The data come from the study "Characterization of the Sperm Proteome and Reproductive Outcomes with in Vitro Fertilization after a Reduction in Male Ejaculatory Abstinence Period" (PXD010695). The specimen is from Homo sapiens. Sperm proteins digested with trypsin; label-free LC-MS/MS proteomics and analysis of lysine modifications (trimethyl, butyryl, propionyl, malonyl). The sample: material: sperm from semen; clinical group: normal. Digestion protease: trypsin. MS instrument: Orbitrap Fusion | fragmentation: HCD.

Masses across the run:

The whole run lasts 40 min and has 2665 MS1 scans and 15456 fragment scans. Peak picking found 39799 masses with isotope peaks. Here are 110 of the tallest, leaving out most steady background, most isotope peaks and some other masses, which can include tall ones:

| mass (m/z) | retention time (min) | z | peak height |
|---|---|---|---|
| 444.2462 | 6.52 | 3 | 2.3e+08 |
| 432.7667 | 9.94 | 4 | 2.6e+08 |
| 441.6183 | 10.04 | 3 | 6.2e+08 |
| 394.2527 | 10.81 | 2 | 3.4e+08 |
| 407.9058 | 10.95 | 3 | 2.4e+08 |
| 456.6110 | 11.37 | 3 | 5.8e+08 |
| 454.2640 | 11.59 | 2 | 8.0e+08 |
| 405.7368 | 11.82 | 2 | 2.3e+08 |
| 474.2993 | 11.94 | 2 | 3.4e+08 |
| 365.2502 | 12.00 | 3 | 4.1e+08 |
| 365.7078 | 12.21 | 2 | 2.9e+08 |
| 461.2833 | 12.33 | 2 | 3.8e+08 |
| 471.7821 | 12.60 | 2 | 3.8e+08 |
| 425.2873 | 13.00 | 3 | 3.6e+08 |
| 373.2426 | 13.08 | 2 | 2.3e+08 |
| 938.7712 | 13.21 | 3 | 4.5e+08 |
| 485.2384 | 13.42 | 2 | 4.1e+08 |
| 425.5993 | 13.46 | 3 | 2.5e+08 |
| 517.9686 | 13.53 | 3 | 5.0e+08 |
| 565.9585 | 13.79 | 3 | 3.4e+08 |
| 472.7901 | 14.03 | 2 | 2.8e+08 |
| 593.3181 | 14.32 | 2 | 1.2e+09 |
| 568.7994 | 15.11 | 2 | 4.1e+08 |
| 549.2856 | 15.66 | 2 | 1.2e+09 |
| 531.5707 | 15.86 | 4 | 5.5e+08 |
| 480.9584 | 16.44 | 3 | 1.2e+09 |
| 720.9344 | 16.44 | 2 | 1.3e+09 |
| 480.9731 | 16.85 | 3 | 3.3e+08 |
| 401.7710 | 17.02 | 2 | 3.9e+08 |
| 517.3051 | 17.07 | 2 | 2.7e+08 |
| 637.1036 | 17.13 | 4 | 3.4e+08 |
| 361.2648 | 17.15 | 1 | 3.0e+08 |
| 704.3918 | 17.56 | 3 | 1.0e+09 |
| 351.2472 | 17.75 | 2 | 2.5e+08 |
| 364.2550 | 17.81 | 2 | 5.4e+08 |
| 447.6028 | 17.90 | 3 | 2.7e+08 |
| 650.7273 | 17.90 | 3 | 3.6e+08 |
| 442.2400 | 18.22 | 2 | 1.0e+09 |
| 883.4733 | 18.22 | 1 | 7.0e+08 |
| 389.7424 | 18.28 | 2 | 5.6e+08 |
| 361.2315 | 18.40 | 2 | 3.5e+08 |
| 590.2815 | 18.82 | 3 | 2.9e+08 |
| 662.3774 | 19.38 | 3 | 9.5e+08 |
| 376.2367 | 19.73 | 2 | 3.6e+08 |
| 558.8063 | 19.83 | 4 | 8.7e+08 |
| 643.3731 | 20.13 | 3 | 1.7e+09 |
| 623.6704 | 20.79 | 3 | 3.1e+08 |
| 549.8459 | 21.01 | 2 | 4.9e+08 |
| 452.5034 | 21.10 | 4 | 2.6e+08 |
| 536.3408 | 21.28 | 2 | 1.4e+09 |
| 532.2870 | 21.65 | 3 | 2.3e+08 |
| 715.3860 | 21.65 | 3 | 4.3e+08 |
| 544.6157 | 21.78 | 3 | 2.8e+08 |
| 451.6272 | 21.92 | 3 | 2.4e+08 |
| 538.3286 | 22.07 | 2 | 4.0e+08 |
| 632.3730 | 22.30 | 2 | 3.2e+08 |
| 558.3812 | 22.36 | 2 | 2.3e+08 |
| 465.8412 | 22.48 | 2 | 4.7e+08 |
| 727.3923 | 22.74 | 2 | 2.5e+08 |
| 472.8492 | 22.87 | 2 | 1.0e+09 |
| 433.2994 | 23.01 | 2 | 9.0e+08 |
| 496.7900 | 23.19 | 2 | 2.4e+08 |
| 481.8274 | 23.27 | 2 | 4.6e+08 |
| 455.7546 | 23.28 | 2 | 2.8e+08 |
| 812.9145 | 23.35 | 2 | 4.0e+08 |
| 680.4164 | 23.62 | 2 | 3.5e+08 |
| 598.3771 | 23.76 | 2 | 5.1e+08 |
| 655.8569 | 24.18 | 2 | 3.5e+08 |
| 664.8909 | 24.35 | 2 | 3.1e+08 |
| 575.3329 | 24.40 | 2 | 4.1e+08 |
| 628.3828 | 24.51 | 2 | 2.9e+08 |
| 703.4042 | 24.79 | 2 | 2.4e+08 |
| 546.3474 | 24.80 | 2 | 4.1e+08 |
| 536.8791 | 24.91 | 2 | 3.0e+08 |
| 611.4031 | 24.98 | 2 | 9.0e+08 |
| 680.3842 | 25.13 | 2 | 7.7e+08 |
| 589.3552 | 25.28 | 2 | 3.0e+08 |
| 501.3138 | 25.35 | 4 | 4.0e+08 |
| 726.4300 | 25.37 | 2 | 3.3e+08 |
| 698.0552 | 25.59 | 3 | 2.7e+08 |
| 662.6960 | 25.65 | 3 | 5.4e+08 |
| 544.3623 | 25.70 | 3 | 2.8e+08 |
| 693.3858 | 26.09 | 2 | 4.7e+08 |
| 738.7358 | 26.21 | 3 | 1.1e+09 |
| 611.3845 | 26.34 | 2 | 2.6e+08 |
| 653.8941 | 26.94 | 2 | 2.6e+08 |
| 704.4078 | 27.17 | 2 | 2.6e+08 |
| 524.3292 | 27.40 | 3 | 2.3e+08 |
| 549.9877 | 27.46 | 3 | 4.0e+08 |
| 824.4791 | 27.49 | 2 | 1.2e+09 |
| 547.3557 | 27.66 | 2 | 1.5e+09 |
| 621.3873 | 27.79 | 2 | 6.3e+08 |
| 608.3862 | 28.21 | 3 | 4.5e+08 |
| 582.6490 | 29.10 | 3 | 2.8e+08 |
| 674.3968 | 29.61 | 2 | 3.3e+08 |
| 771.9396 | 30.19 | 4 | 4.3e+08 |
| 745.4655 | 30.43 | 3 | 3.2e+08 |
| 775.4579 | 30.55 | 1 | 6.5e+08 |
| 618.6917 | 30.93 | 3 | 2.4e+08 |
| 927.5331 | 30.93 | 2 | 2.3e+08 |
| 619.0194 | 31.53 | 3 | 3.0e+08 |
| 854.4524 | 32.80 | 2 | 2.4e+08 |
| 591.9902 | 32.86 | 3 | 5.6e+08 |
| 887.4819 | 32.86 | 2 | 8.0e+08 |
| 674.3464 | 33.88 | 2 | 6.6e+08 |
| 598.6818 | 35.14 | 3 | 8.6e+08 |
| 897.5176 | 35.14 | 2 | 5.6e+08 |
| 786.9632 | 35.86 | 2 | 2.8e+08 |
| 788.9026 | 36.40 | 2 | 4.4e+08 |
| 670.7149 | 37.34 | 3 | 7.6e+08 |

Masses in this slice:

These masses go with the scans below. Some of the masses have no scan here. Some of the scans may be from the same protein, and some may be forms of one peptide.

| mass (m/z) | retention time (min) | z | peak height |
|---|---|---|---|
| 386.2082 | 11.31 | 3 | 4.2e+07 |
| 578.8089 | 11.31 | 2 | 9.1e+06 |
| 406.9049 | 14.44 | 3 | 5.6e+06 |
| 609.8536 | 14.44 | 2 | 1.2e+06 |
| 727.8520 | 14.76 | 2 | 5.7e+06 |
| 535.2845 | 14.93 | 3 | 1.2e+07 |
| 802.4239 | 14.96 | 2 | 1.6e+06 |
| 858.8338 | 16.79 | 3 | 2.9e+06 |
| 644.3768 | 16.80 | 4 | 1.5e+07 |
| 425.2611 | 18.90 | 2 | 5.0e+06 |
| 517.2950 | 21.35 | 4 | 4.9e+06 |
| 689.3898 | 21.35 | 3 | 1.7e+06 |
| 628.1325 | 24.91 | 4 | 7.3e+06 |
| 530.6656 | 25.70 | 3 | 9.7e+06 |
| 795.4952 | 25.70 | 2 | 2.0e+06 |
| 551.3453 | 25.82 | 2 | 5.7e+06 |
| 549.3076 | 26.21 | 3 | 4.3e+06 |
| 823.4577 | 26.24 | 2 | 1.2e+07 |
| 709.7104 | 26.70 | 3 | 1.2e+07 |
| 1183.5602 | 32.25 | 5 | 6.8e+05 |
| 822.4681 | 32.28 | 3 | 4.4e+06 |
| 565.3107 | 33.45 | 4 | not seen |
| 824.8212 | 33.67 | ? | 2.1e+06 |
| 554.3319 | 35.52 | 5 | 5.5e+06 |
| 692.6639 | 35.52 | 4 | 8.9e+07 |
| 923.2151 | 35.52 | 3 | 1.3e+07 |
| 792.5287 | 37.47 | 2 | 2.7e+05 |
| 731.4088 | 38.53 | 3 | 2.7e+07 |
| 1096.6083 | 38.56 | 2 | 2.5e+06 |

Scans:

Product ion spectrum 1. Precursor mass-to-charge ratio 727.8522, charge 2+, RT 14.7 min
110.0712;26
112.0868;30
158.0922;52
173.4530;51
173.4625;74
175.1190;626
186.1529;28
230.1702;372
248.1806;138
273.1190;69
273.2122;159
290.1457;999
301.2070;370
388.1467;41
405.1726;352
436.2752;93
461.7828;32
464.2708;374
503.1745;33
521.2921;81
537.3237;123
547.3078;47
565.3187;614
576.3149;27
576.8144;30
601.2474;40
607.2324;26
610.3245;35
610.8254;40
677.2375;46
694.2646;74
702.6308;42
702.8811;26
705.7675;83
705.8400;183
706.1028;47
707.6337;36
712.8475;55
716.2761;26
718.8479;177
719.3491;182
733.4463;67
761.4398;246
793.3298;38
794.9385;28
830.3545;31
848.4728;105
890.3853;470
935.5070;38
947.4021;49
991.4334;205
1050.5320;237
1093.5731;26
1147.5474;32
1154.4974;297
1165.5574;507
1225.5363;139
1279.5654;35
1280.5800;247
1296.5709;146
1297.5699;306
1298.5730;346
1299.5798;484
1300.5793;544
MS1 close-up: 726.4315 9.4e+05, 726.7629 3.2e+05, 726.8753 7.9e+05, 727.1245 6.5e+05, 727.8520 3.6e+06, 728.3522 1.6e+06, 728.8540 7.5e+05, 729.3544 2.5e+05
Top hit: [+229.1629]-AYTPVSSDDDR (almost certain)
Labelled peaks:
112.0868,immonium R-NH3
158.0922,y1-NH3
175.1190,y1
230.1702,cleaved tag
273.1190,y2-NH3
273.2122,a1
290.1457,y2
301.2070,b1
388.1467,y3-NH3
405.1726,y3
436.2752,a2
464.2708,b2
503.1745,y4-NH3
537.3237,a3
547.3078,b3-H2O
565.3187,b3
601.2474,int(PVSSDD)
607.2324,y5
677.2375,y6-NH3
694.2646,y6
718.8479,parent-H2O++
719.3491,parent-H2O++ iso1
733.4463,a5
761.4398,b5
793.3298,y7
848.4728,b6
890.3853,y8
935.5070,b7
991.4334,y9
1050.5320,b8
1147.5474,b9-H2O
1154.4974,y10
1165.5574,b9
1280.5800,b10

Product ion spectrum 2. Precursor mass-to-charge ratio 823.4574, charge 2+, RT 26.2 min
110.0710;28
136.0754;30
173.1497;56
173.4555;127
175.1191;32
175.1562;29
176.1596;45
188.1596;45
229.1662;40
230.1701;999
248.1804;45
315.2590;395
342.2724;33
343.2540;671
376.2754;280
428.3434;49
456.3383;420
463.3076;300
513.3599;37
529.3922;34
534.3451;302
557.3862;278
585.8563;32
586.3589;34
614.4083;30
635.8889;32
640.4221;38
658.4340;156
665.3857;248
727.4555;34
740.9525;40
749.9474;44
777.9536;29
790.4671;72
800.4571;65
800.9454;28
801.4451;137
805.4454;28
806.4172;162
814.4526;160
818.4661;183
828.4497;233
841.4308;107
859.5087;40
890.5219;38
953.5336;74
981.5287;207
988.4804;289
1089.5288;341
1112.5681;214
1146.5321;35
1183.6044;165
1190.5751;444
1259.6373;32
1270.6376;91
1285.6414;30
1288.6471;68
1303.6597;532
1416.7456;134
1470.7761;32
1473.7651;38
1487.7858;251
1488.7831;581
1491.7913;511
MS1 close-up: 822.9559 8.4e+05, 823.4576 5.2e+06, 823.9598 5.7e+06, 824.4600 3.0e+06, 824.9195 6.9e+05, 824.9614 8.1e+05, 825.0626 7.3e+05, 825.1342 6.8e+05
Top hit: [+229.1629]-ILTTC[+57.0215]YMASK[+229.1629] (almost certain)
Labelled peaks:
136.0754,immonium Y
230.1701,cleaved tag
315.2590,a1
343.2540,b1
376.2754,y1
428.3434,a2
456.3383,b2
463.3076,y2
529.3922,a3
534.3451,y3
557.3862,b3
640.4221,b4-H2O
658.4340,b4
665.3857,y4
790.4671,a5
800.4571,b5-H2O
814.4526,parent-H2O++
818.4661,b5
828.4497,y5
953.5336,a6
981.5287,b6
988.4804,y6
1089.5288,y7
1112.5681,b7
1183.6044,b8
1190.5751,y8
1270.6376,b9
1285.6414,y9-H2O
1303.6597,y9

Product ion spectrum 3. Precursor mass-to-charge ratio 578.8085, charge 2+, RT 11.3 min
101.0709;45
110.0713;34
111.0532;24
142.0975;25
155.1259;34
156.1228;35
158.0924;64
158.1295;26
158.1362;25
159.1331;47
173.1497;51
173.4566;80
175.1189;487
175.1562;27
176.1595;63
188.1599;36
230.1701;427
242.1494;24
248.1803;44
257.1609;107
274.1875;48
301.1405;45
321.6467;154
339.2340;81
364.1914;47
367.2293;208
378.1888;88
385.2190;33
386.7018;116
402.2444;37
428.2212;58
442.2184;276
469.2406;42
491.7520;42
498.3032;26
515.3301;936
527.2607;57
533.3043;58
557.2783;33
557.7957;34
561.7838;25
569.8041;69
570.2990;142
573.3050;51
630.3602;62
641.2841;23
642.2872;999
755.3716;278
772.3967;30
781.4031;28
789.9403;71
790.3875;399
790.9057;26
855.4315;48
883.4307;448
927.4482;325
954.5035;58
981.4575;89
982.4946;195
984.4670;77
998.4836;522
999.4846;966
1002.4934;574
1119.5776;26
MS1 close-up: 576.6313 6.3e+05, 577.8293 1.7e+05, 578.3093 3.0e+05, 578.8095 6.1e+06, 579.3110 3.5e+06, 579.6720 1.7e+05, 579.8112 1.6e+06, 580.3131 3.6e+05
Top hit: [+229.1629]-HC[+57.0215]DLQVR (almost certain)
Labelled peaks:
101.0709,immonium Q
110.0713,immonium H
158.0924,y1-NH3
175.1189,y1
230.1701,cleaved tag
242.1494,int(LQ)
257.1609,y2-NH3
274.1875,y2
339.2340,a1
367.2293,b1
378.1888,b4++
385.2190,y3-NH3
402.2444,y3
442.2184,b5++
491.7520,b6++
498.3032,y4-NH3
515.3301,y4
527.2607,b2
569.8041,parent-H2O++
570.2990,parent-NH3++
630.3602,y5
642.2872,b3
755.3716,b4
790.3875,y6
855.4315,a5
883.4307,b5
954.5035,a6
982.4946,b6

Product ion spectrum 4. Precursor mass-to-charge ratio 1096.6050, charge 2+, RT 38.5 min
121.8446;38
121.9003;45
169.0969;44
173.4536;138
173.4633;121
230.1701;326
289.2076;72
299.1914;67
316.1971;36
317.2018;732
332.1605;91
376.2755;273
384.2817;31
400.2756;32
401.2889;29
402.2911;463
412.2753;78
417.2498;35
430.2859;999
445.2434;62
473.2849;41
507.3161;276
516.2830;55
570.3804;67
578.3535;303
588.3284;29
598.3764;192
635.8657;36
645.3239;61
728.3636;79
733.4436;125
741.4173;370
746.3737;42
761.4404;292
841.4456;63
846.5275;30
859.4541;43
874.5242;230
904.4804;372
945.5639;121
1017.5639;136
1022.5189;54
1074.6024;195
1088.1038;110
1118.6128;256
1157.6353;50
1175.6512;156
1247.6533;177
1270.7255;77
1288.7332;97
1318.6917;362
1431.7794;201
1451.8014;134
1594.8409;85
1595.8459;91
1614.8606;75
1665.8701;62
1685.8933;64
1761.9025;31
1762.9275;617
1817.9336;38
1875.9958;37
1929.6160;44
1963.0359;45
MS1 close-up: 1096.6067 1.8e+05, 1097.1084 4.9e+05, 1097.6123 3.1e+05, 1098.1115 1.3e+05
Top hit: [+229.1629]-SIPAYLAETLYYAMK[+229.1629] (almost certain)
Labelled peaks:
169.0969,int(PA)
230.1701,cleaved tag
289.2076,a1
317.2018,b1
332.1605,int(PAY)
376.2755,y1
402.2911,a2
412.2753,b2-H2O
430.2859,b2
445.2434,int(IPAY)
507.3161,y2
516.2830,int(PAYLA)
570.3804,a4
578.3535,y3
598.3764,b4
645.3239,int(PAYLAE)
733.4436,a5
741.4173,y4
761.4404,b5
846.5275,a6
874.5242,b6
904.4804,y5
945.5639,b7
1017.5639,y6
1074.6024,b8
1088.1038,parent-NH3++
1118.6128,y7
1157.6353,b9-H2O
1175.6512,b9
1247.6533,y8
1270.7255,b10-H2O
1288.7332,b10
1318.6917,y9
1431.7794,y10
1451.8014,b11
1594.8409,y11
1595.8459,y11 iso1
1614.8606,b12
1665.8701,y12
1685.8933,b13
1762.9275,y13

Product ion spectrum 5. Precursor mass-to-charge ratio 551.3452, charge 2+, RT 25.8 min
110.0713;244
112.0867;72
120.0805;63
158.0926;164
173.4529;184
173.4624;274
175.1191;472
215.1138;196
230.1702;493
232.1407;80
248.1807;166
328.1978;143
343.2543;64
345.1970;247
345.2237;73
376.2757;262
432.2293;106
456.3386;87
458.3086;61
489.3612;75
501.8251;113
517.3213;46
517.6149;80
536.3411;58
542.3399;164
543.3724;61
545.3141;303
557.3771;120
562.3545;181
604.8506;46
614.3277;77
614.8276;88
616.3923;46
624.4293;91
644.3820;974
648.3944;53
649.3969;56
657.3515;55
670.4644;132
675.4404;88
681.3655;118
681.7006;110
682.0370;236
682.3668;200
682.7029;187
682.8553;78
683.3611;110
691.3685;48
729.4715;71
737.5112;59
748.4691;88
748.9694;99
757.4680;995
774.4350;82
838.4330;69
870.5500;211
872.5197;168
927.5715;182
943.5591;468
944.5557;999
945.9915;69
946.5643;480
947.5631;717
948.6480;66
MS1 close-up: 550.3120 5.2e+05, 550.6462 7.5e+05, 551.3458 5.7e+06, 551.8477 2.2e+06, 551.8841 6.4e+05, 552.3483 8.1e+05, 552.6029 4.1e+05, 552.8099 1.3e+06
Top hit: [+229.1629]-DSLVLLGR (almost certain)
Labelled peaks:
112.0867,immonium R-NH3
158.0926,y1-NH3
175.1191,y1
215.1138,y2-NH3
230.1702,cleaved tag
232.1407,y2
328.1978,y3-NH3
345.1970,b1
345.2237,y3
432.2293,b2
458.3086,y4
517.3213,a3
542.3399,parent-H2O++
545.3141,b3
557.3771,y5
644.3820,b4
670.4644,y6
729.4715,a5
757.4680,b5
870.5500,b6
927.5715,b7

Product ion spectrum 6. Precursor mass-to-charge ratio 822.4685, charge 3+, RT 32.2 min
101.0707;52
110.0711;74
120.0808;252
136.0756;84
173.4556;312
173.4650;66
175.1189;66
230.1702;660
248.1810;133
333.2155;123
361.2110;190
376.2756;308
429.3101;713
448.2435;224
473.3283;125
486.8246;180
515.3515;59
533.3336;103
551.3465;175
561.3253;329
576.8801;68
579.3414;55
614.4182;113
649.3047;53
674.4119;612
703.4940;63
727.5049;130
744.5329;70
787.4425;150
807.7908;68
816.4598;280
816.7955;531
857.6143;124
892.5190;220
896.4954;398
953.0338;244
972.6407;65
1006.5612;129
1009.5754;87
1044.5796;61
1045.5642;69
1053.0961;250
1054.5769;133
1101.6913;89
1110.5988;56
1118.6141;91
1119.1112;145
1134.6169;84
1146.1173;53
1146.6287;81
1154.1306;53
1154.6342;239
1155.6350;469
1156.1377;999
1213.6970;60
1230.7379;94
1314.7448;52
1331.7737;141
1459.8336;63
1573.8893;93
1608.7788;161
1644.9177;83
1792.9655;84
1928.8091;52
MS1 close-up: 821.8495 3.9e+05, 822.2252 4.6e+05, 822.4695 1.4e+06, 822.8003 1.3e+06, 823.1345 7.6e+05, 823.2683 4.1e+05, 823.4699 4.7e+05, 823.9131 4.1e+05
Top hit: [+229.1629]-MSLIFANQTEEDILVRK[+229.1629] (almost certain)
Labelled peaks:
101.0707,immonium Q
120.0808,immonium F
230.1702,cleaved tag
333.2155,a1
361.2110,b1
376.2756,y1
429.3101,y5++
448.2435,b2
486.8246,y6++
515.3515,y2-NH3
533.3336,a3
551.3465,y7++
561.3253,b3
614.4182,y3-NH3
674.4119,b4
727.5049,y4-NH3
744.5329,y4
787.4425,y11++
816.4598,parent-H2O+++
816.7955,parent-NH3+++
857.6143,y5
892.5190,b6
896.4954,y13++
953.0338,y14++
972.6407,y6
1006.5612,b7
1009.5754,y15++
1044.5796,y16-NH3++
1045.5642,b16++
1053.0961,y16++
1101.6913,y7
1134.6169,b8
1213.6970,y8-NH3
1230.7379,y8
1314.7448,y9-NH3
1331.7737,y9
1459.8336,y10
1573.8893,y11
1608.7788,b12
1644.9177,y12

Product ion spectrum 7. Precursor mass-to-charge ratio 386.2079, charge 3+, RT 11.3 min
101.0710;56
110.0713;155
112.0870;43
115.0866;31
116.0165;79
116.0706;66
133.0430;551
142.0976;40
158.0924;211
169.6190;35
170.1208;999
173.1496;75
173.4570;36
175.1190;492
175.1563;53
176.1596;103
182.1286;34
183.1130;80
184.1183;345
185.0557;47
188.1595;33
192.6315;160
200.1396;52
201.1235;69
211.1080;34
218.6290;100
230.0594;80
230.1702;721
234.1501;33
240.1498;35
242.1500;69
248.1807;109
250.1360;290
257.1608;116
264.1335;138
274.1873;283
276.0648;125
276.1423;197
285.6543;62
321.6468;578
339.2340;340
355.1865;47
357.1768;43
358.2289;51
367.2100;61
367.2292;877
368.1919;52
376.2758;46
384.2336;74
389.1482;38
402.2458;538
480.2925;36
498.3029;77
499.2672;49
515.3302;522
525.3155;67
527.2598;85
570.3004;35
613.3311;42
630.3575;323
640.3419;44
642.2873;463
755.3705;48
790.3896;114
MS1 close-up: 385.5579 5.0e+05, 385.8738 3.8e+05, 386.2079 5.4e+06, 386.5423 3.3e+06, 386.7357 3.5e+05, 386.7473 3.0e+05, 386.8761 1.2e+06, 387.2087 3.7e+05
Same neutral mass as scan 3, at another charge and at about the same time. The peaks in common include scan 3's b3, b4, y1, y2, y3, y4, y5 and y6.
Top hit: [+229.1629]-HC[+57.0215]DLQVR (almost certain)
Labelled peaks:
101.0710,immonium Q
110.0713,immonium H
112.0870,immonium R-NH3
133.0430,immonium C(cam)
158.0924,y1-NH3
175.1190,y1
184.1183,b1++
230.1702,cleaved tag
242.1500,int(LQ)
257.1608,y2-NH3
264.1335,b2++
274.1873,y2
276.0648,int(C[+57.0215]D)
321.6468,b3++
339.2340,a1
357.1768,int(DLQ)
367.2292,b1
384.2336,y3-H2O
389.1482,int(C[+57.0215]DL)
402.2458,y3
498.3029,y4-NH3
499.2672,a2
515.3302,y4
527.2598,b2
613.3311,y5-NH3
630.3575,y5
642.2873,b3
755.3705,b4
790.3896,y6

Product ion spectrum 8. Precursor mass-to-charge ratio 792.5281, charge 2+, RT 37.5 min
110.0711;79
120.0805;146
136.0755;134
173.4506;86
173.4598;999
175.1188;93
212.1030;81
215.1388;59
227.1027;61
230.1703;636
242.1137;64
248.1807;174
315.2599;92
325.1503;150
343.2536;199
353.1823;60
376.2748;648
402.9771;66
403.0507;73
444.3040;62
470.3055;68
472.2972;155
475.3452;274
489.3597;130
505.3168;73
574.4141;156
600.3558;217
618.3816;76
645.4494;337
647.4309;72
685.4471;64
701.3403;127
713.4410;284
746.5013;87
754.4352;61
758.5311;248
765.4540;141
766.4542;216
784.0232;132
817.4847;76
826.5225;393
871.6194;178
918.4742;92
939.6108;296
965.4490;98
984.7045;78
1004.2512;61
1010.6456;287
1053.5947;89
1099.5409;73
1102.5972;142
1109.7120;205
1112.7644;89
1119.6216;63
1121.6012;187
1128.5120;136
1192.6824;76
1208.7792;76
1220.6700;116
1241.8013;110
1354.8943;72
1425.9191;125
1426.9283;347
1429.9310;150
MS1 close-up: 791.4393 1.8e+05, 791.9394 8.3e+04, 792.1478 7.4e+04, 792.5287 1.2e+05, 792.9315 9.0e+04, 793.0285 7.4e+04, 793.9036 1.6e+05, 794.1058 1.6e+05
Top hit: [+229.1629]-LEQLLLAVVK[+229.1629] (almost certain)
Labelled peaks:
230.1703,cleaved tag
315.2599,a1
343.2536,b1
376.2748,y1
444.3040,a2
472.2972,b2
475.3452,y2
574.4141,y3
600.3558,b3
645.4494,y4
685.4471,a4
713.4410,b4
758.5311,y5
784.0232,parent-NH3++
826.5225,b5
871.6194,y6
939.6108,b6
984.7045,y7
1010.6456,b7
1109.7120,b8
1112.7644,y8
1208.7792,b9
1241.8013,y9

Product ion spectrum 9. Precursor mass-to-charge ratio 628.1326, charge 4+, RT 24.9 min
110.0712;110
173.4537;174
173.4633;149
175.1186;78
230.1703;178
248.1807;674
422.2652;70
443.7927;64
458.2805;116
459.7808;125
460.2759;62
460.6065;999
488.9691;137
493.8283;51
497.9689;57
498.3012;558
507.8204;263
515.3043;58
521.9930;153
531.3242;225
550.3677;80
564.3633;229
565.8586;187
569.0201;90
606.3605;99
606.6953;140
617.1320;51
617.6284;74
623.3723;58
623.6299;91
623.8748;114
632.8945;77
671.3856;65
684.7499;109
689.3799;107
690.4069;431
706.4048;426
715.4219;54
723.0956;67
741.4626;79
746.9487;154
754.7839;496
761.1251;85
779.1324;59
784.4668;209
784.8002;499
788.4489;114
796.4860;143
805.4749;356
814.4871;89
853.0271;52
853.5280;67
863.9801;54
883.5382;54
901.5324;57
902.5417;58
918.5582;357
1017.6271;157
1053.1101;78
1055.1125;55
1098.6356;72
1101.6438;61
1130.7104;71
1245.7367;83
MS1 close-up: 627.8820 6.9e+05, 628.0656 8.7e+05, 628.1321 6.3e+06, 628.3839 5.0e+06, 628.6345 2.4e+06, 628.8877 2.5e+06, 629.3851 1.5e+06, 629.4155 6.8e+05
Top hit: [+229.1629]-MGIEK[+229.1629]LDILTELK[+229.1629]YR (more likely than not)
Labelled peaks:
175.1186,y1
230.1703,cleaved tag
422.2652,y8+++
460.2759,y5-H2O++
460.6065,y9+++
498.3012,y10+++
531.3242,b3
565.8586,b6++
623.3723,b7++
623.6299,parent-H2O++++
623.8748,parent-NH3++++
632.8945,y8++
671.3856,b8-NH3++
690.4069,y9++
746.9487,y10++
779.1324,b14+++
1017.6271,b5
1130.7104,b6
1245.7367,b7
Looks chimeric with: [+229.1629]-AVDSLVPIGR (2+), giving b3 515.3043, b5 715.4219, y7 741.4626, b6 814.4871

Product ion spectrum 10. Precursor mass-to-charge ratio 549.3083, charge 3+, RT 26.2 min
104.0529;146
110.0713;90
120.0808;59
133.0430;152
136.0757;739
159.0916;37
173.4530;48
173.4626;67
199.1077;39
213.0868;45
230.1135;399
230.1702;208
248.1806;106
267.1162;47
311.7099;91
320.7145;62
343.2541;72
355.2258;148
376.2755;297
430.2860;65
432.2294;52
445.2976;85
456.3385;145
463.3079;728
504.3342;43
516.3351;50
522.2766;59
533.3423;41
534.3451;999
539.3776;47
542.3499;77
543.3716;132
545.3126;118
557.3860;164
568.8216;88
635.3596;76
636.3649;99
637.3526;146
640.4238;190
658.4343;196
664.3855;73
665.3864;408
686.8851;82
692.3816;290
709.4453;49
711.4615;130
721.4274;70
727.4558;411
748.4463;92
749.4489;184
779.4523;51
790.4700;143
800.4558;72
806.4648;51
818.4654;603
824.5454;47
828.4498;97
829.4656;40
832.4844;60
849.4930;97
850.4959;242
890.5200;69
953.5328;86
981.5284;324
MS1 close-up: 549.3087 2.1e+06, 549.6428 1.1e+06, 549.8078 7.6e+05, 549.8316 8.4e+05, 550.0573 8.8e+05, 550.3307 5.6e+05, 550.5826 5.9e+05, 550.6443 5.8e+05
Same neutral mass as scan 2, in a different charge state and at about the same time. Shared peaks include scan 2's b4, b5, b6, y1, y2, y3, y4 and y5.
Top hit: [+229.1629]-ILTTC[+57.0215]YMASK[+229.1629] (almost certain)
Labelled peaks:
104.0529,immonium M
133.0430,immonium C(cam)
136.0757,immonium Y
230.1702,cleaved tag
343.2541,b1
376.2755,y1
445.2976,y2-H2O
456.3385,b2
463.3079,y2
516.3351,y3-H2O
534.3451,y3
539.3776,b3-H2O
557.3860,b3
640.4238,b4-H2O
658.4343,b4
665.3864,y4
790.4700,a5
800.4558,b5-H2O
818.4654,b5
828.4498,y5
953.5328,a6
981.5284,b6

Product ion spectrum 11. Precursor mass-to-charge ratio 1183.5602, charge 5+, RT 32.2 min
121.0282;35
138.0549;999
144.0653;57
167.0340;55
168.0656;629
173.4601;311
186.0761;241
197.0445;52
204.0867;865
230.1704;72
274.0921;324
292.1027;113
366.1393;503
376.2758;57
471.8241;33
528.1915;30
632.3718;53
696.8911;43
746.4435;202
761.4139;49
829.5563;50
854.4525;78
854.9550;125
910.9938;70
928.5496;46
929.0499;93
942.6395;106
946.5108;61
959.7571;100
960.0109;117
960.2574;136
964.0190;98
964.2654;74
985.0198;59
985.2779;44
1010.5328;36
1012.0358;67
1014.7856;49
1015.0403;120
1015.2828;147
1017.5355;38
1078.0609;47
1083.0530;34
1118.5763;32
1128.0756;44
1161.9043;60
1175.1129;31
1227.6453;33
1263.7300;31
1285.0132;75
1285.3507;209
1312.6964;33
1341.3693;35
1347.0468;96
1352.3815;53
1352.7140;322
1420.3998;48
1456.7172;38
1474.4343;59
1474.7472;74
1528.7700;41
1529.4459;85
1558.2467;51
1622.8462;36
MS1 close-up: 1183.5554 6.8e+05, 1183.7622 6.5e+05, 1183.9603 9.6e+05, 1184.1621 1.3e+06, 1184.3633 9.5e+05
Top hit: [+229.1629]-LK[+229.1629]ELPGVC[+57.0215]NETMMALWEEC[+57.0215]K[+229.1629]PC[+57.0215]LK[+229.1629] with an N-glycan of about 2061 Da, composition not settled (highly likely)
Labelled peaks:
138.0549,oxonium HexNAc fragment
144.0653,oxonium HexNAc fragment
168.0656,oxonium HexNAc-2H2O
186.0761,oxonium HexNAc-H2O
204.0867,oxonium HexNAc
230.1704,cleaved tag
366.1393,oxonium HexHexNAc
376.2758,y1
471.8241,b4++
528.1915,oxonium Hex2HexNAc
632.3718,y6++
696.8911,y7++
746.4435,y4
761.4139,y8++
829.5563,b3
854.4525,y9++
854.9550,y9++ iso1
910.9938,y10++
942.6395,b4
946.5108,y11++
964.0190,Y0++++
964.2654,Y0++++ iso1
1012.0358,y12++
1014.7856,Y1++++
1015.0403,Y1++++ iso1
1015.2828,Y1++++ iso2
1128.0756,y14++
1263.7300,y6
1285.0132,Y0+++
1285.3507,Y0+++ iso1
1352.7140,Y1+++
1420.3998,Y2+++
1474.4343,Y3+++

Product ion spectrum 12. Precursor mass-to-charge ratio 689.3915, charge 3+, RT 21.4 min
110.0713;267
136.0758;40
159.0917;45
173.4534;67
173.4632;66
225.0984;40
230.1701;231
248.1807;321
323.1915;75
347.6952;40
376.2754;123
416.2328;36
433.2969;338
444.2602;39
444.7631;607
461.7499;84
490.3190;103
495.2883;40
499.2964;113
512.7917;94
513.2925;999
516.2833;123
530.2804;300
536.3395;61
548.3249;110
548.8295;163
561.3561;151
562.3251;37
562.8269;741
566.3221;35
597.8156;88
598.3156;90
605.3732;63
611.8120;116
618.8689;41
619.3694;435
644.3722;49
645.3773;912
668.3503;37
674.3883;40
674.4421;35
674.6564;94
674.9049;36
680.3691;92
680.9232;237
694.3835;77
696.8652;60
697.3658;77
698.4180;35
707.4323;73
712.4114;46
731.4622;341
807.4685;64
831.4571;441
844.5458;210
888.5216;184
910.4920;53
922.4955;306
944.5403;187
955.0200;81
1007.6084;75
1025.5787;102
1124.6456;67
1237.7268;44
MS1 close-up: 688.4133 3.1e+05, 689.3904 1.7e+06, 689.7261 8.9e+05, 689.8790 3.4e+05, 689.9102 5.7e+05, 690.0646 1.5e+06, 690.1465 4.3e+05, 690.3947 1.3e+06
Top hit: [+229.1629]-HQAQIDHYLGLANK[+229.1629] (almost certain)
Labelled peaks:
110.0713,immonium H
136.0758,immonium Y
230.1701,cleaved tag
347.6952,b4++
376.2754,y1
461.7499,b6++
490.3190,y2
495.2883,b2
530.2804,b7++
561.3561,y3
566.3221,b3
611.8120,b8++
668.3503,b9++
674.4421,y4
694.3835,b4
696.8652,b10++
697.3658,b10++ iso1
731.4622,y5
807.4685,b5
844.5458,y6
922.4955,b6
1007.6084,y7

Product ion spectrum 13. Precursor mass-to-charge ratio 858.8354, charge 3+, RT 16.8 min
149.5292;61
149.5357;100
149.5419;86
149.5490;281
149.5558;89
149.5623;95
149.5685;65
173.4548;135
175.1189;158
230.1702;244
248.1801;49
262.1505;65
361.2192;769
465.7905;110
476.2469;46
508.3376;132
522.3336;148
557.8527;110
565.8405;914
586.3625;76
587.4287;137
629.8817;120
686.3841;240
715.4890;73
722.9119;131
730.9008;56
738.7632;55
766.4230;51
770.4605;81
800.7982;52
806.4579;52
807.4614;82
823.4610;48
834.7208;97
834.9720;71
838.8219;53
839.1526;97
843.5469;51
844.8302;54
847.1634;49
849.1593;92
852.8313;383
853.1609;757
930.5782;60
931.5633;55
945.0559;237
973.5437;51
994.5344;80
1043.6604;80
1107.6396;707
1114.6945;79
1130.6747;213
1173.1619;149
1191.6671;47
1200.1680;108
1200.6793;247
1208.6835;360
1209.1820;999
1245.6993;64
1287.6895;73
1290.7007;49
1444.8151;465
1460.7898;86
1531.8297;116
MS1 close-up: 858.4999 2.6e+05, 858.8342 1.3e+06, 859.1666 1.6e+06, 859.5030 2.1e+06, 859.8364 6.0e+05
Top hit: [+229.1629]-K[+229.1629]QQSIAGSADSK[+229.1629]PIDVSR (almost certain)
Labelled peaks:
175.1189,y1
230.1702,cleaved tag
262.1505,y2
361.2192,y3
465.7905,b4++
476.2469,y4
522.3336,b5++
557.8527,b6++
565.8405,y8++
586.3625,b7++
587.4287,b1
629.8817,b8++
686.3841,y6
715.4890,b2
722.9119,b10++
730.9008,y12++
766.4230,b11++
843.5469,b3
852.8313,parent-H2O+++
853.1609,parent-NH3+++
930.5782,b4
945.0559,b12++
994.5344,y17++
1043.6604,b5
1107.6396,b15++
1114.6945,b6
1130.6747,y8
1200.6793,b17++
1245.6993,y9
1444.8151,b10
1460.7898,y12

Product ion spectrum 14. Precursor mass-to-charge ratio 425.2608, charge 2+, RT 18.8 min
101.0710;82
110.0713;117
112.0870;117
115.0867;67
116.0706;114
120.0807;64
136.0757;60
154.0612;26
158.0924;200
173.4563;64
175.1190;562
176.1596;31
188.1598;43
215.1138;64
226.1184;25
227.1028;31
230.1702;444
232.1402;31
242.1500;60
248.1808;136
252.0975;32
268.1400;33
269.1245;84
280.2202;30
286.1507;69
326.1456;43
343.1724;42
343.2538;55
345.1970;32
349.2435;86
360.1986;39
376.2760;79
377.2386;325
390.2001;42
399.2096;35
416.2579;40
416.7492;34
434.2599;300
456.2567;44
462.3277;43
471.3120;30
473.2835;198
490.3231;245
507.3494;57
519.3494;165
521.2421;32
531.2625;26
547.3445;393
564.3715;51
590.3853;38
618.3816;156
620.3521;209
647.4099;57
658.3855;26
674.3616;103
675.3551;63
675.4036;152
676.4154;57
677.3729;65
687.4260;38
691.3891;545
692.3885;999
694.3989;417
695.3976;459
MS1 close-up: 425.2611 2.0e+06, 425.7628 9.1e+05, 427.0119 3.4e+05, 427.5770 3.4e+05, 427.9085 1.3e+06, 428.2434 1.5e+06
Top hit: no confident match

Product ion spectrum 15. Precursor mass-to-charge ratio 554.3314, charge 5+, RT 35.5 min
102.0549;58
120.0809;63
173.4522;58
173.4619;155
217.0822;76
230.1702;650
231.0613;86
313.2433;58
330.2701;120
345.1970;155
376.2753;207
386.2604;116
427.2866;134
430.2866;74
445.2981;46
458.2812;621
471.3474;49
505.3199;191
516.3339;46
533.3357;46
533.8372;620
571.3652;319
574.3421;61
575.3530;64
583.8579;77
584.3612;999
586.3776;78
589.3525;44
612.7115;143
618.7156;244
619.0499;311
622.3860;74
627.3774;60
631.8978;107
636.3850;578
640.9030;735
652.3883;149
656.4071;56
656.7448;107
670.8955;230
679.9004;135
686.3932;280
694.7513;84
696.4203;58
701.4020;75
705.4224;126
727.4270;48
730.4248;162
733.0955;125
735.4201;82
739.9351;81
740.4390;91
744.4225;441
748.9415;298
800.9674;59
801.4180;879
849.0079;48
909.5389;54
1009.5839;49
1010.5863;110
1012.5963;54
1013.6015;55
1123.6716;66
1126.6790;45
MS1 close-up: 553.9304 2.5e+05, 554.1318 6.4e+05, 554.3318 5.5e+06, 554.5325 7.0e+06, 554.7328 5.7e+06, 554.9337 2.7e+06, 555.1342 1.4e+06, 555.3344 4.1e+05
Top hit: [+229.1629]-DLLDDLK[+229.1629]SELTGK[+229.1629]FEK[+229.1629] (almost certain)
Labelled peaks:
102.0549,immonium E
120.0809,immonium F
217.0822,int(SE)
230.1702,cleaved tag
231.0613,int(DD)
345.1970,b1
376.2753,y1
427.2866,int(K[+229.1629]S-H2O)
430.2866,a2
445.2981,int(K[+229.1629]S)
458.2812,b2
471.3474,int(LK[+229.1629])
505.3199,y2
516.3339,int(TGK[+229.1629])
533.8372,y5++
571.3652,b3
574.3421,int(K[+229.1629]SE)
575.3530,y6-H2O++
584.3612,y6++
586.3776,int(DLK[+229.1629])
618.7156,y10+++
619.0499,y10+++ iso1
627.3774,b7-H2O++
631.8978,y7-H2O++
636.3850,b7++
640.9030,y7++
652.3883,y3
656.4071,y11+++
656.7448,y11+++ iso1
670.8955,b8-H2O++
679.9004,b8++
686.3932,b4
694.7513,y12+++
696.4203,y8-H2O++
701.4020,int(DDLK[+229.1629])
705.4224,y8++
733.0955,y13+++
735.4201,b9-H2O++
739.9351,y9-H2O++
740.4390,y9-H2O++ iso1
744.4225,b9++
748.9415,y9++
800.9674,b10++
801.4180,b5

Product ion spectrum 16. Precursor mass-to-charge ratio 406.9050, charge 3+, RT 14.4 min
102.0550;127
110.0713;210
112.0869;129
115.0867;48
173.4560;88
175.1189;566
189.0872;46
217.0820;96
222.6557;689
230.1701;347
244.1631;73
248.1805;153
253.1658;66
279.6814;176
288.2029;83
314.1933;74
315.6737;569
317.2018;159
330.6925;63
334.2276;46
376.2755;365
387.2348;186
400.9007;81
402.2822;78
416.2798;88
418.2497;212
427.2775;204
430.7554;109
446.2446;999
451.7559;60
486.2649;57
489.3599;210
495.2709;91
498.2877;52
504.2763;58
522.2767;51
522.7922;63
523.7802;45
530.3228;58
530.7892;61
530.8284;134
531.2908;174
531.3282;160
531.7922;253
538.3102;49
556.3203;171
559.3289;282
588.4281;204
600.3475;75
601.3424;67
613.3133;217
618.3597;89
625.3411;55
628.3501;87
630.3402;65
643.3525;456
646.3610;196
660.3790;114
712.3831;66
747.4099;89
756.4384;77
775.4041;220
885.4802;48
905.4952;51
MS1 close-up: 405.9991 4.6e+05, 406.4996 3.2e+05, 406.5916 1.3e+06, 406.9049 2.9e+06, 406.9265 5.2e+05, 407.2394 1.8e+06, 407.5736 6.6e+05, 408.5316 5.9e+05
Top hit: [+229.1629]-SEISELRR (highly likely)
Labelled peaks:
102.0550,immonium E
112.0869,immonium R-NH3
175.1189,y1
189.0872,int(SE-CO)
217.0820,int(SE)
222.6557,y3++
230.1701,cleaved tag
314.1933,y2-NH3
317.2018,b1
330.6925,y5++
387.2348,y6++
400.9007,parent-H2O+++
418.2497,a2
427.2775,y3-NH3
446.2446,b2
451.7559,y7++
486.2649,int(SELR)
522.7922,b7++
531.3282,a3
556.3203,y4-NH3
559.3289,b3
628.3501,b4-H2O
643.3525,y5-NH3
646.3610,b4
660.3790,y5
747.4099,a5
756.4384,y6-NH3
775.4041,b5
885.4802,y7-NH3

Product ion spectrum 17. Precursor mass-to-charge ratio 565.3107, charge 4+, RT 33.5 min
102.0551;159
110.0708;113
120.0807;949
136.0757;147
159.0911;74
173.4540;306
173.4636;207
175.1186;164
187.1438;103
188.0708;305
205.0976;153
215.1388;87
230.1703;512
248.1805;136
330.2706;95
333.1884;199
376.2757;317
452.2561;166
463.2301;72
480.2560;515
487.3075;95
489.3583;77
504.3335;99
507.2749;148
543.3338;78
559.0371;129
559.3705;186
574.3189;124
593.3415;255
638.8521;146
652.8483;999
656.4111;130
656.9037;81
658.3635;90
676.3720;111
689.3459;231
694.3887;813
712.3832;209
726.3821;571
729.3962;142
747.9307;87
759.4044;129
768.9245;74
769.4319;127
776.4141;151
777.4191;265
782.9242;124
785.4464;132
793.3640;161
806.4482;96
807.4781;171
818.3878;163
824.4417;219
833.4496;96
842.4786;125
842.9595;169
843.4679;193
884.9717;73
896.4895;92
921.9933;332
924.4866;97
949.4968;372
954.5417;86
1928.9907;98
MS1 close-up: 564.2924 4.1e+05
Top hit: [+229.1629]-WGTDEEK[+229.1629]FITIFGTR (almost certain)
Labelled peaks:
102.0551,immonium E
120.0807,immonium F
159.0911,immonium W
175.1186,y1
187.1438,int(IT-CO)
205.0976,int(FG)
215.1388,int(IT)
230.1703,cleaved tag
333.1884,y3
463.2301,y4-NH3
480.2560,y4
487.3075,int(EK[+229.1629])
574.3189,b3
593.3415,y5
652.8483,b7++
676.3720,y6-H2O
689.3459,b4
694.3887,y6
726.3821,b8++
782.9242,b9++
785.4464,y11++
807.4781,y7
818.3878,b5
824.4417,b10-H2O++
833.4496,b10++
842.9595,y12++
843.4679,y12++ iso1
884.9717,y13-NH3++
921.9933,y14++
954.5417,y8

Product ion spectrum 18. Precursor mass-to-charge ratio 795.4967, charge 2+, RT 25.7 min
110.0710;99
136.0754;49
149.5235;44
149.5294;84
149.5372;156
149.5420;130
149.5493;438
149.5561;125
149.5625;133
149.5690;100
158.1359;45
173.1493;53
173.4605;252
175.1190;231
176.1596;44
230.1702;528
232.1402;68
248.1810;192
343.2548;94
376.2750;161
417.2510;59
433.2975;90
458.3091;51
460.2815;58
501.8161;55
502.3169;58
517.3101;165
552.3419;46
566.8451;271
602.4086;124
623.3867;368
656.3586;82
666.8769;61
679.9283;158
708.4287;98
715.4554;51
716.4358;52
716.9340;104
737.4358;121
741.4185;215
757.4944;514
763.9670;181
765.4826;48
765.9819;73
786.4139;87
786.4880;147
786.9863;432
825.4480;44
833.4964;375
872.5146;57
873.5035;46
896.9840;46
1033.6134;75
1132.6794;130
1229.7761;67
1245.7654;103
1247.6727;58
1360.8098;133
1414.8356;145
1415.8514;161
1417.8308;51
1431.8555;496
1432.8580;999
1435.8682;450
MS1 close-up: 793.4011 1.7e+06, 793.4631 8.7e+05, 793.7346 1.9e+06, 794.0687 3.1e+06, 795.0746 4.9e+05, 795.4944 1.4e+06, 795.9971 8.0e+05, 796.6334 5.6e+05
Against scan 5, the neutral mass is about 488.30 Da heavier. Shared peaks include scan 5's y1, y2 and y4. Moved by the same mass: scan 5's b1 to 833.4964 (b3 here), b3 to 1033.6134 (b5 here), b4 to 1132.6794 (b6 here), b5 to 1245.7654 (b7 here).
Top hit: [+229.1629]-MK[+229.1629]DSLVLLGR (almost certain)
Labelled peaks:
175.1190,y1
230.1702,cleaved tag
232.1402,y2
458.3091,y4
517.3101,b5++
566.8451,b6++
623.3867,b7++
679.9283,b8++
757.4944,y7
786.4880,parent-H2O++
786.9863,parent-NH3++
833.4964,b3
872.5146,y8
1033.6134,b5
1132.6794,b6
1229.7761,y9
1245.7654,b7

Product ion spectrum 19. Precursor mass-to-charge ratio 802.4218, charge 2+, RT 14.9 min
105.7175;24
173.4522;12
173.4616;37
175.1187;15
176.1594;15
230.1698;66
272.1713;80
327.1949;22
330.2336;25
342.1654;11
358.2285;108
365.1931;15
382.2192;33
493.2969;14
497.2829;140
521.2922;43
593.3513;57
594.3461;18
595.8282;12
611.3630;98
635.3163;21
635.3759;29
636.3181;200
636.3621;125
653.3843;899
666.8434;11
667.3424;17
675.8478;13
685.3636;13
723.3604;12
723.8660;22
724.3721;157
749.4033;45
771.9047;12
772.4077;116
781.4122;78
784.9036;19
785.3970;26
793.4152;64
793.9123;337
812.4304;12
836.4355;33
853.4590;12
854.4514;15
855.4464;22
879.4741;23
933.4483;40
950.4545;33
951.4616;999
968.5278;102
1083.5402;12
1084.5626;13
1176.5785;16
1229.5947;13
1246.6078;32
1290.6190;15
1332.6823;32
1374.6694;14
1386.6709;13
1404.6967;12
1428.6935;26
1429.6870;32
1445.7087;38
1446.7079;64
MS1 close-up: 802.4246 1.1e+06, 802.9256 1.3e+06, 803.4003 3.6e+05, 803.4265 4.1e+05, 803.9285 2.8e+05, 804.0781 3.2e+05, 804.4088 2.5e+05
Top hit: [+229.1629]-QYDISDPQRPR (almost certain)
Labelled peaks:
175.1187,y1
230.1698,cleaved tag
272.1713,y2
327.1949,y5++
330.2336,a1
358.2285,b1
382.2192,int(PQR)
493.2969,a2
521.2922,b2
636.3181,b3
636.3621,y5-NH3
653.3843,y5
666.8434,b9++
667.3424,b9++ iso1
749.4033,b4
793.4152,parent-H2O++
793.9123,parent-NH3++
836.4355,b5
855.4464,y7
933.4483,b6-H2O
951.4616,b6
968.5278,y8
1176.5785,b8
1229.5947,y10-NH3
1246.6078,y10
1332.6823,b9

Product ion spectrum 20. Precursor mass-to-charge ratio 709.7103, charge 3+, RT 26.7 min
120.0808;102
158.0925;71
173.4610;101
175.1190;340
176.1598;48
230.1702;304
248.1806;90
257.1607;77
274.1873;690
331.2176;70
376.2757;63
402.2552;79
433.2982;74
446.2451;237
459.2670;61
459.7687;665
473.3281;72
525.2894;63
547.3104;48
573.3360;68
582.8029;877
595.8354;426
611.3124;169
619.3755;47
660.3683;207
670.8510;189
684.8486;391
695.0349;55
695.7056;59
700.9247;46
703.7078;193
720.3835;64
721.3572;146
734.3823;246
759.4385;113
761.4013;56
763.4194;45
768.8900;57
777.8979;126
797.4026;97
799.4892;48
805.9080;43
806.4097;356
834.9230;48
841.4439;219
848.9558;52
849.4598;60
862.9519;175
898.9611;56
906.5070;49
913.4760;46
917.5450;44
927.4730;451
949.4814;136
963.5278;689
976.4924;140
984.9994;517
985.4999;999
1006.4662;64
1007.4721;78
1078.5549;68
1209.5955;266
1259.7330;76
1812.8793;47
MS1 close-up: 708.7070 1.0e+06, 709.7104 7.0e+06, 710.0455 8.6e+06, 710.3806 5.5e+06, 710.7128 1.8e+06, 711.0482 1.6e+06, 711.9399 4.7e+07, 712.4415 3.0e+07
Top hit: [+229.1629]-TDK[+229.1629]DMDGFVSGLEVR (almost certain)
Labelled peaks:
120.0808,immonium F
158.0925,y1-NH3
175.1190,y1
230.1702,cleaved tag
257.1607,y2-NH3
274.1873,y2
331.2176,b1
402.2552,b3++
446.2451,b2
459.7687,b4++
525.2894,b5++
573.3360,y5
582.8029,b6++
611.3124,b7++
660.3683,y6
684.8486,b8++
703.7078,parent-H2O+++
734.3823,b9++
759.4385,y7
768.8900,b10-H2O++
777.8979,b10++
797.4026,b11-H2O++
806.4097,b11++
841.4439,y13++
862.9519,b12++
898.9611,y14++
906.5070,y8
927.4730,b13++
963.5278,y9
1078.5549,y10
1209.5955,y11

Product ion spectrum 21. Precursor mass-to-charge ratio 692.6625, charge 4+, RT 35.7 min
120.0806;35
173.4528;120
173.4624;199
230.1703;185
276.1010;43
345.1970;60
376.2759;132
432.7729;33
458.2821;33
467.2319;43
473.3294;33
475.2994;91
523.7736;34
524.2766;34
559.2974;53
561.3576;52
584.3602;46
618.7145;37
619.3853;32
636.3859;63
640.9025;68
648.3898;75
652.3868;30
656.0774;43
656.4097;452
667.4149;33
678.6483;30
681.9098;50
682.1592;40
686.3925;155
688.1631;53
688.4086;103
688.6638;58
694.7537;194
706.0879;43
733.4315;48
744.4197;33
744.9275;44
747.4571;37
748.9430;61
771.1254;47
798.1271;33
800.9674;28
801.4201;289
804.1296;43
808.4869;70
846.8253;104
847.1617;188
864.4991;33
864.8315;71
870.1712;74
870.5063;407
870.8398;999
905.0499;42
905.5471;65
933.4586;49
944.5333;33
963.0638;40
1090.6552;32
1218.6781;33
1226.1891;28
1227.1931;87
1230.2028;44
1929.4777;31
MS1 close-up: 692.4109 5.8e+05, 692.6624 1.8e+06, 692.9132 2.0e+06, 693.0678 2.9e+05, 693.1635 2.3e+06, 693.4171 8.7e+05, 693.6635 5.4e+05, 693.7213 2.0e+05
The same neutral mass as scan 15, in a different charge state and at about the same time. Recurring here: scan 15's y1, y3, y6++, y7++, y9++, y10+++, y11+++ and y12+++.
Top hit: [+229.1629]-DLLDDLK[+229.1629]SELTGK[+229.1629]FEK[+229.1629] (almost certain)
Labelled peaks:
120.0806,immonium F
230.1703,cleaved tag
345.1970,b1
376.2759,y1
458.2821,b2
584.3602,y6++
618.7145,y10+++
636.3859,b7++
640.9025,y7++
652.3868,y3
656.4097,y11+++
686.3925,b4
688.1631,parent-H2O++++
688.4086,parent-NH3++++
688.6638,parent-NH3++++ iso1
694.7537,y12+++
706.0879,b13+++
744.4197,b9++
744.9275,b9++ iso1
748.9430,y9++
798.1271,b15+++
800.9674,b10++
801.4201,b5
808.4869,y15+++

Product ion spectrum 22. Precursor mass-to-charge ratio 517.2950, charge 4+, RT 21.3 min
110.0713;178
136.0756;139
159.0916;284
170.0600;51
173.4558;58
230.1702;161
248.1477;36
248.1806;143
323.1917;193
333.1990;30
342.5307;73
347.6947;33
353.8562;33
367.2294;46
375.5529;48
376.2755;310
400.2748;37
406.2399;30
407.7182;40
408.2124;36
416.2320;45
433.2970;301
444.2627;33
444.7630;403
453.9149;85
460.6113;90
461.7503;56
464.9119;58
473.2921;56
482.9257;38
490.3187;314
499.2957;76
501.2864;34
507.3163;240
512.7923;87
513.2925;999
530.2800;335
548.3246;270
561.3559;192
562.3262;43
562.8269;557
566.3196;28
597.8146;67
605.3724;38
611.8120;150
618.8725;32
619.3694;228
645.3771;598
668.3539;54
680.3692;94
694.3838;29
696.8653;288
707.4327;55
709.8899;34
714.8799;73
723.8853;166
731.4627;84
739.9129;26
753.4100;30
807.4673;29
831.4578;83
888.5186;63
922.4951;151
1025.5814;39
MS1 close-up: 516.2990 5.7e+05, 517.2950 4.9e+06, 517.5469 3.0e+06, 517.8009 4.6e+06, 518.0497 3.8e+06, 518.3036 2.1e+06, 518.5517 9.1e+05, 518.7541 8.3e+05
The same neutral mass as scan 12, in a different charge state and at about the same time. The peaks in common include scan 12's b7++, b8++, b9++, b10++, y1, y2, y3 and y5.
Top hit: [+229.1629]-HQAQIDHYLGLANK[+229.1629] (almost certain)
Labelled peaks:
110.0713,immonium H
136.0756,immonium Y
230.1702,cleaved tag
248.1477,b2++
347.6947,b4++
353.8562,b7+++
367.2294,b1
376.2755,y1
408.2124,b8+++
461.7503,b6++
464.9119,b10+++
473.2921,y2-NH3
490.3187,y2
512.7923,parent-H2O++++
530.2800,b7++
561.3559,y3
566.3196,b3
611.8120,b8++
668.3539,b9++
694.3838,b4
696.8653,b10++
731.4627,y5
753.4100,b11++
807.4673,b5
922.4951,b6

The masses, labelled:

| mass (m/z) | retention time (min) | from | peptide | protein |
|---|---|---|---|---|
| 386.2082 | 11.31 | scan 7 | [+229.1629]-HC[+57.0215]DLQVR | EIF3A |
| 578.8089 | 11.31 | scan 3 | [+229.1629]-HC[+57.0215]DLQVR | EIF3A |
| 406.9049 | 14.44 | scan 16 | [+229.1629]-SEISELRR | - |
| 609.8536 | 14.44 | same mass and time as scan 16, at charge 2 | [+229.1629]-SEISELRR | - |
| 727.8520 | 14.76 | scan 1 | [+229.1629]-AYTPVSSDDDR | CYB5R2 |
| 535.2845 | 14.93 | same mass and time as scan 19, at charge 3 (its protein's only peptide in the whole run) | [+229.1629]-QYDISDPQRPR | SELENBP1 (rests on one peptide) |
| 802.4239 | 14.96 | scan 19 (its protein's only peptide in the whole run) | [+229.1629]-QYDISDPQRPR | SELENBP1 (rests on one peptide) |
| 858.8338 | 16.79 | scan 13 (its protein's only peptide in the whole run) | [+229.1629]-K[+229.1629]QQSIAGSADSK[+229.1629]PIDVSR | AIMP1 (rests on one peptide) |
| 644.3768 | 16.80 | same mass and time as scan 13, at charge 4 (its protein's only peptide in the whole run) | [+229.1629]-K[+229.1629]QQSIAGSADSK[+229.1629]PIDVSR | AIMP1 (rests on one peptide) |
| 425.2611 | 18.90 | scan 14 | not assigned | - |
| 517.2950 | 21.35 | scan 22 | [+229.1629]-HQAQIDHYLGLANK[+229.1629] | RTN4 |
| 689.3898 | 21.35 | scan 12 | [+229.1629]-HQAQIDHYLGLANK[+229.1629] | RTN4 |
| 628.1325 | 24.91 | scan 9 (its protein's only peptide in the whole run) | [+229.1629]-MGIEK[+229.1629]LDILTELK[+229.1629]YR (uncertain) | FBXO43, if the peptide is right (rests on one peptide) |
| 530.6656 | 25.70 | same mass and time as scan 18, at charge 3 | [+229.1629]-MK[+229.1629]DSLVLLGR | CIAO1 |
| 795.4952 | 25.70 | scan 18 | [+229.1629]-MK[+229.1629]DSLVLLGR | CIAO1 |
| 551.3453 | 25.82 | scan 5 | [+229.1629]-DSLVLLGR | CIAO1 |
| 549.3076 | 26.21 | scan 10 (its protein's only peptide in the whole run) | [+229.1629]-ILTTC[+57.0215]YMASK[+229.1629] | NADSYN1 (rests on one peptide) |
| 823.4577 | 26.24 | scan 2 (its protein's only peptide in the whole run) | [+229.1629]-ILTTC[+57.0215]YMASK[+229.1629] | NADSYN1 (rests on one peptide) |
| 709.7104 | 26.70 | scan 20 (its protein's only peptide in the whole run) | [+229.1629]-TDK[+229.1629]DMDGFVSGLEVR | EPS15 (rests on one peptide) |
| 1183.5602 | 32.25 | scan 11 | [+229.1629]-LK[+229.1629]ELPGVC[+57.0215]NETMMALWEEC[+57.0215]K[+229.1629]PC[+57.0215]LK[+229.1629], glycosylated (about 2061 Da of glycan, composition uncertain) | CLU |
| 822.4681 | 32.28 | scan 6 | [+229.1629]-MSLIFANQTEEDILVRK[+229.1629] | CYB5R2 |
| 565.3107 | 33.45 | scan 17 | [+229.1629]-WGTDEEK[+229.1629]FITIFGTR | ANXA5 |
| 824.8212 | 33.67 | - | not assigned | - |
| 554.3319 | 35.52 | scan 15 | [+229.1629]-DLLDDLK[+229.1629]SELTGK[+229.1629]FEK[+229.1629] | ANXA5 |
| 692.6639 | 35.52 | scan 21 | [+229.1629]-DLLDDLK[+229.1629]SELTGK[+229.1629]FEK[+229.1629] | ANXA5 |
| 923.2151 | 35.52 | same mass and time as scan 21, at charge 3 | [+229.1629]-DLLDDLK[+229.1629]SELTGK[+229.1629]FEK[+229.1629] | ANXA5 |
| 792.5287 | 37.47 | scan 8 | [+229.1629]-LEQLLLAVVK[+229.1629] | ANXA5 |
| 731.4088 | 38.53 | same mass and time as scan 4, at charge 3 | [+229.1629]-SIPAYLAETLYYAMK[+229.1629] | ANXA5 |
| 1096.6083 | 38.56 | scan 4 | [+229.1629]-SIPAYLAETLYYAMK[+229.1629] | ANXA5 |

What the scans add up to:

- Scans 1 and 6: 2 peptides of NADH-cytochrome b5 reductase 2 (CYB5R2, Q6BCY4). These scans cover residues 68-78 and 179-195 of its 276 residues.
- Scans 4, 8, 15, 17 and 21: 4 peptides of Annexin A5 (ANXA5, P08758). These scans cover residues 64-79, 187-201, 233-242 and 246-260 of its 320 residues.
- Scans 5 and 18: 2 peptides of Probable cytosolic iron-sulfur protein assembly protein CIAO1 (CIAO1, O76071). These scans cover residues 1-10 of its 339 residues.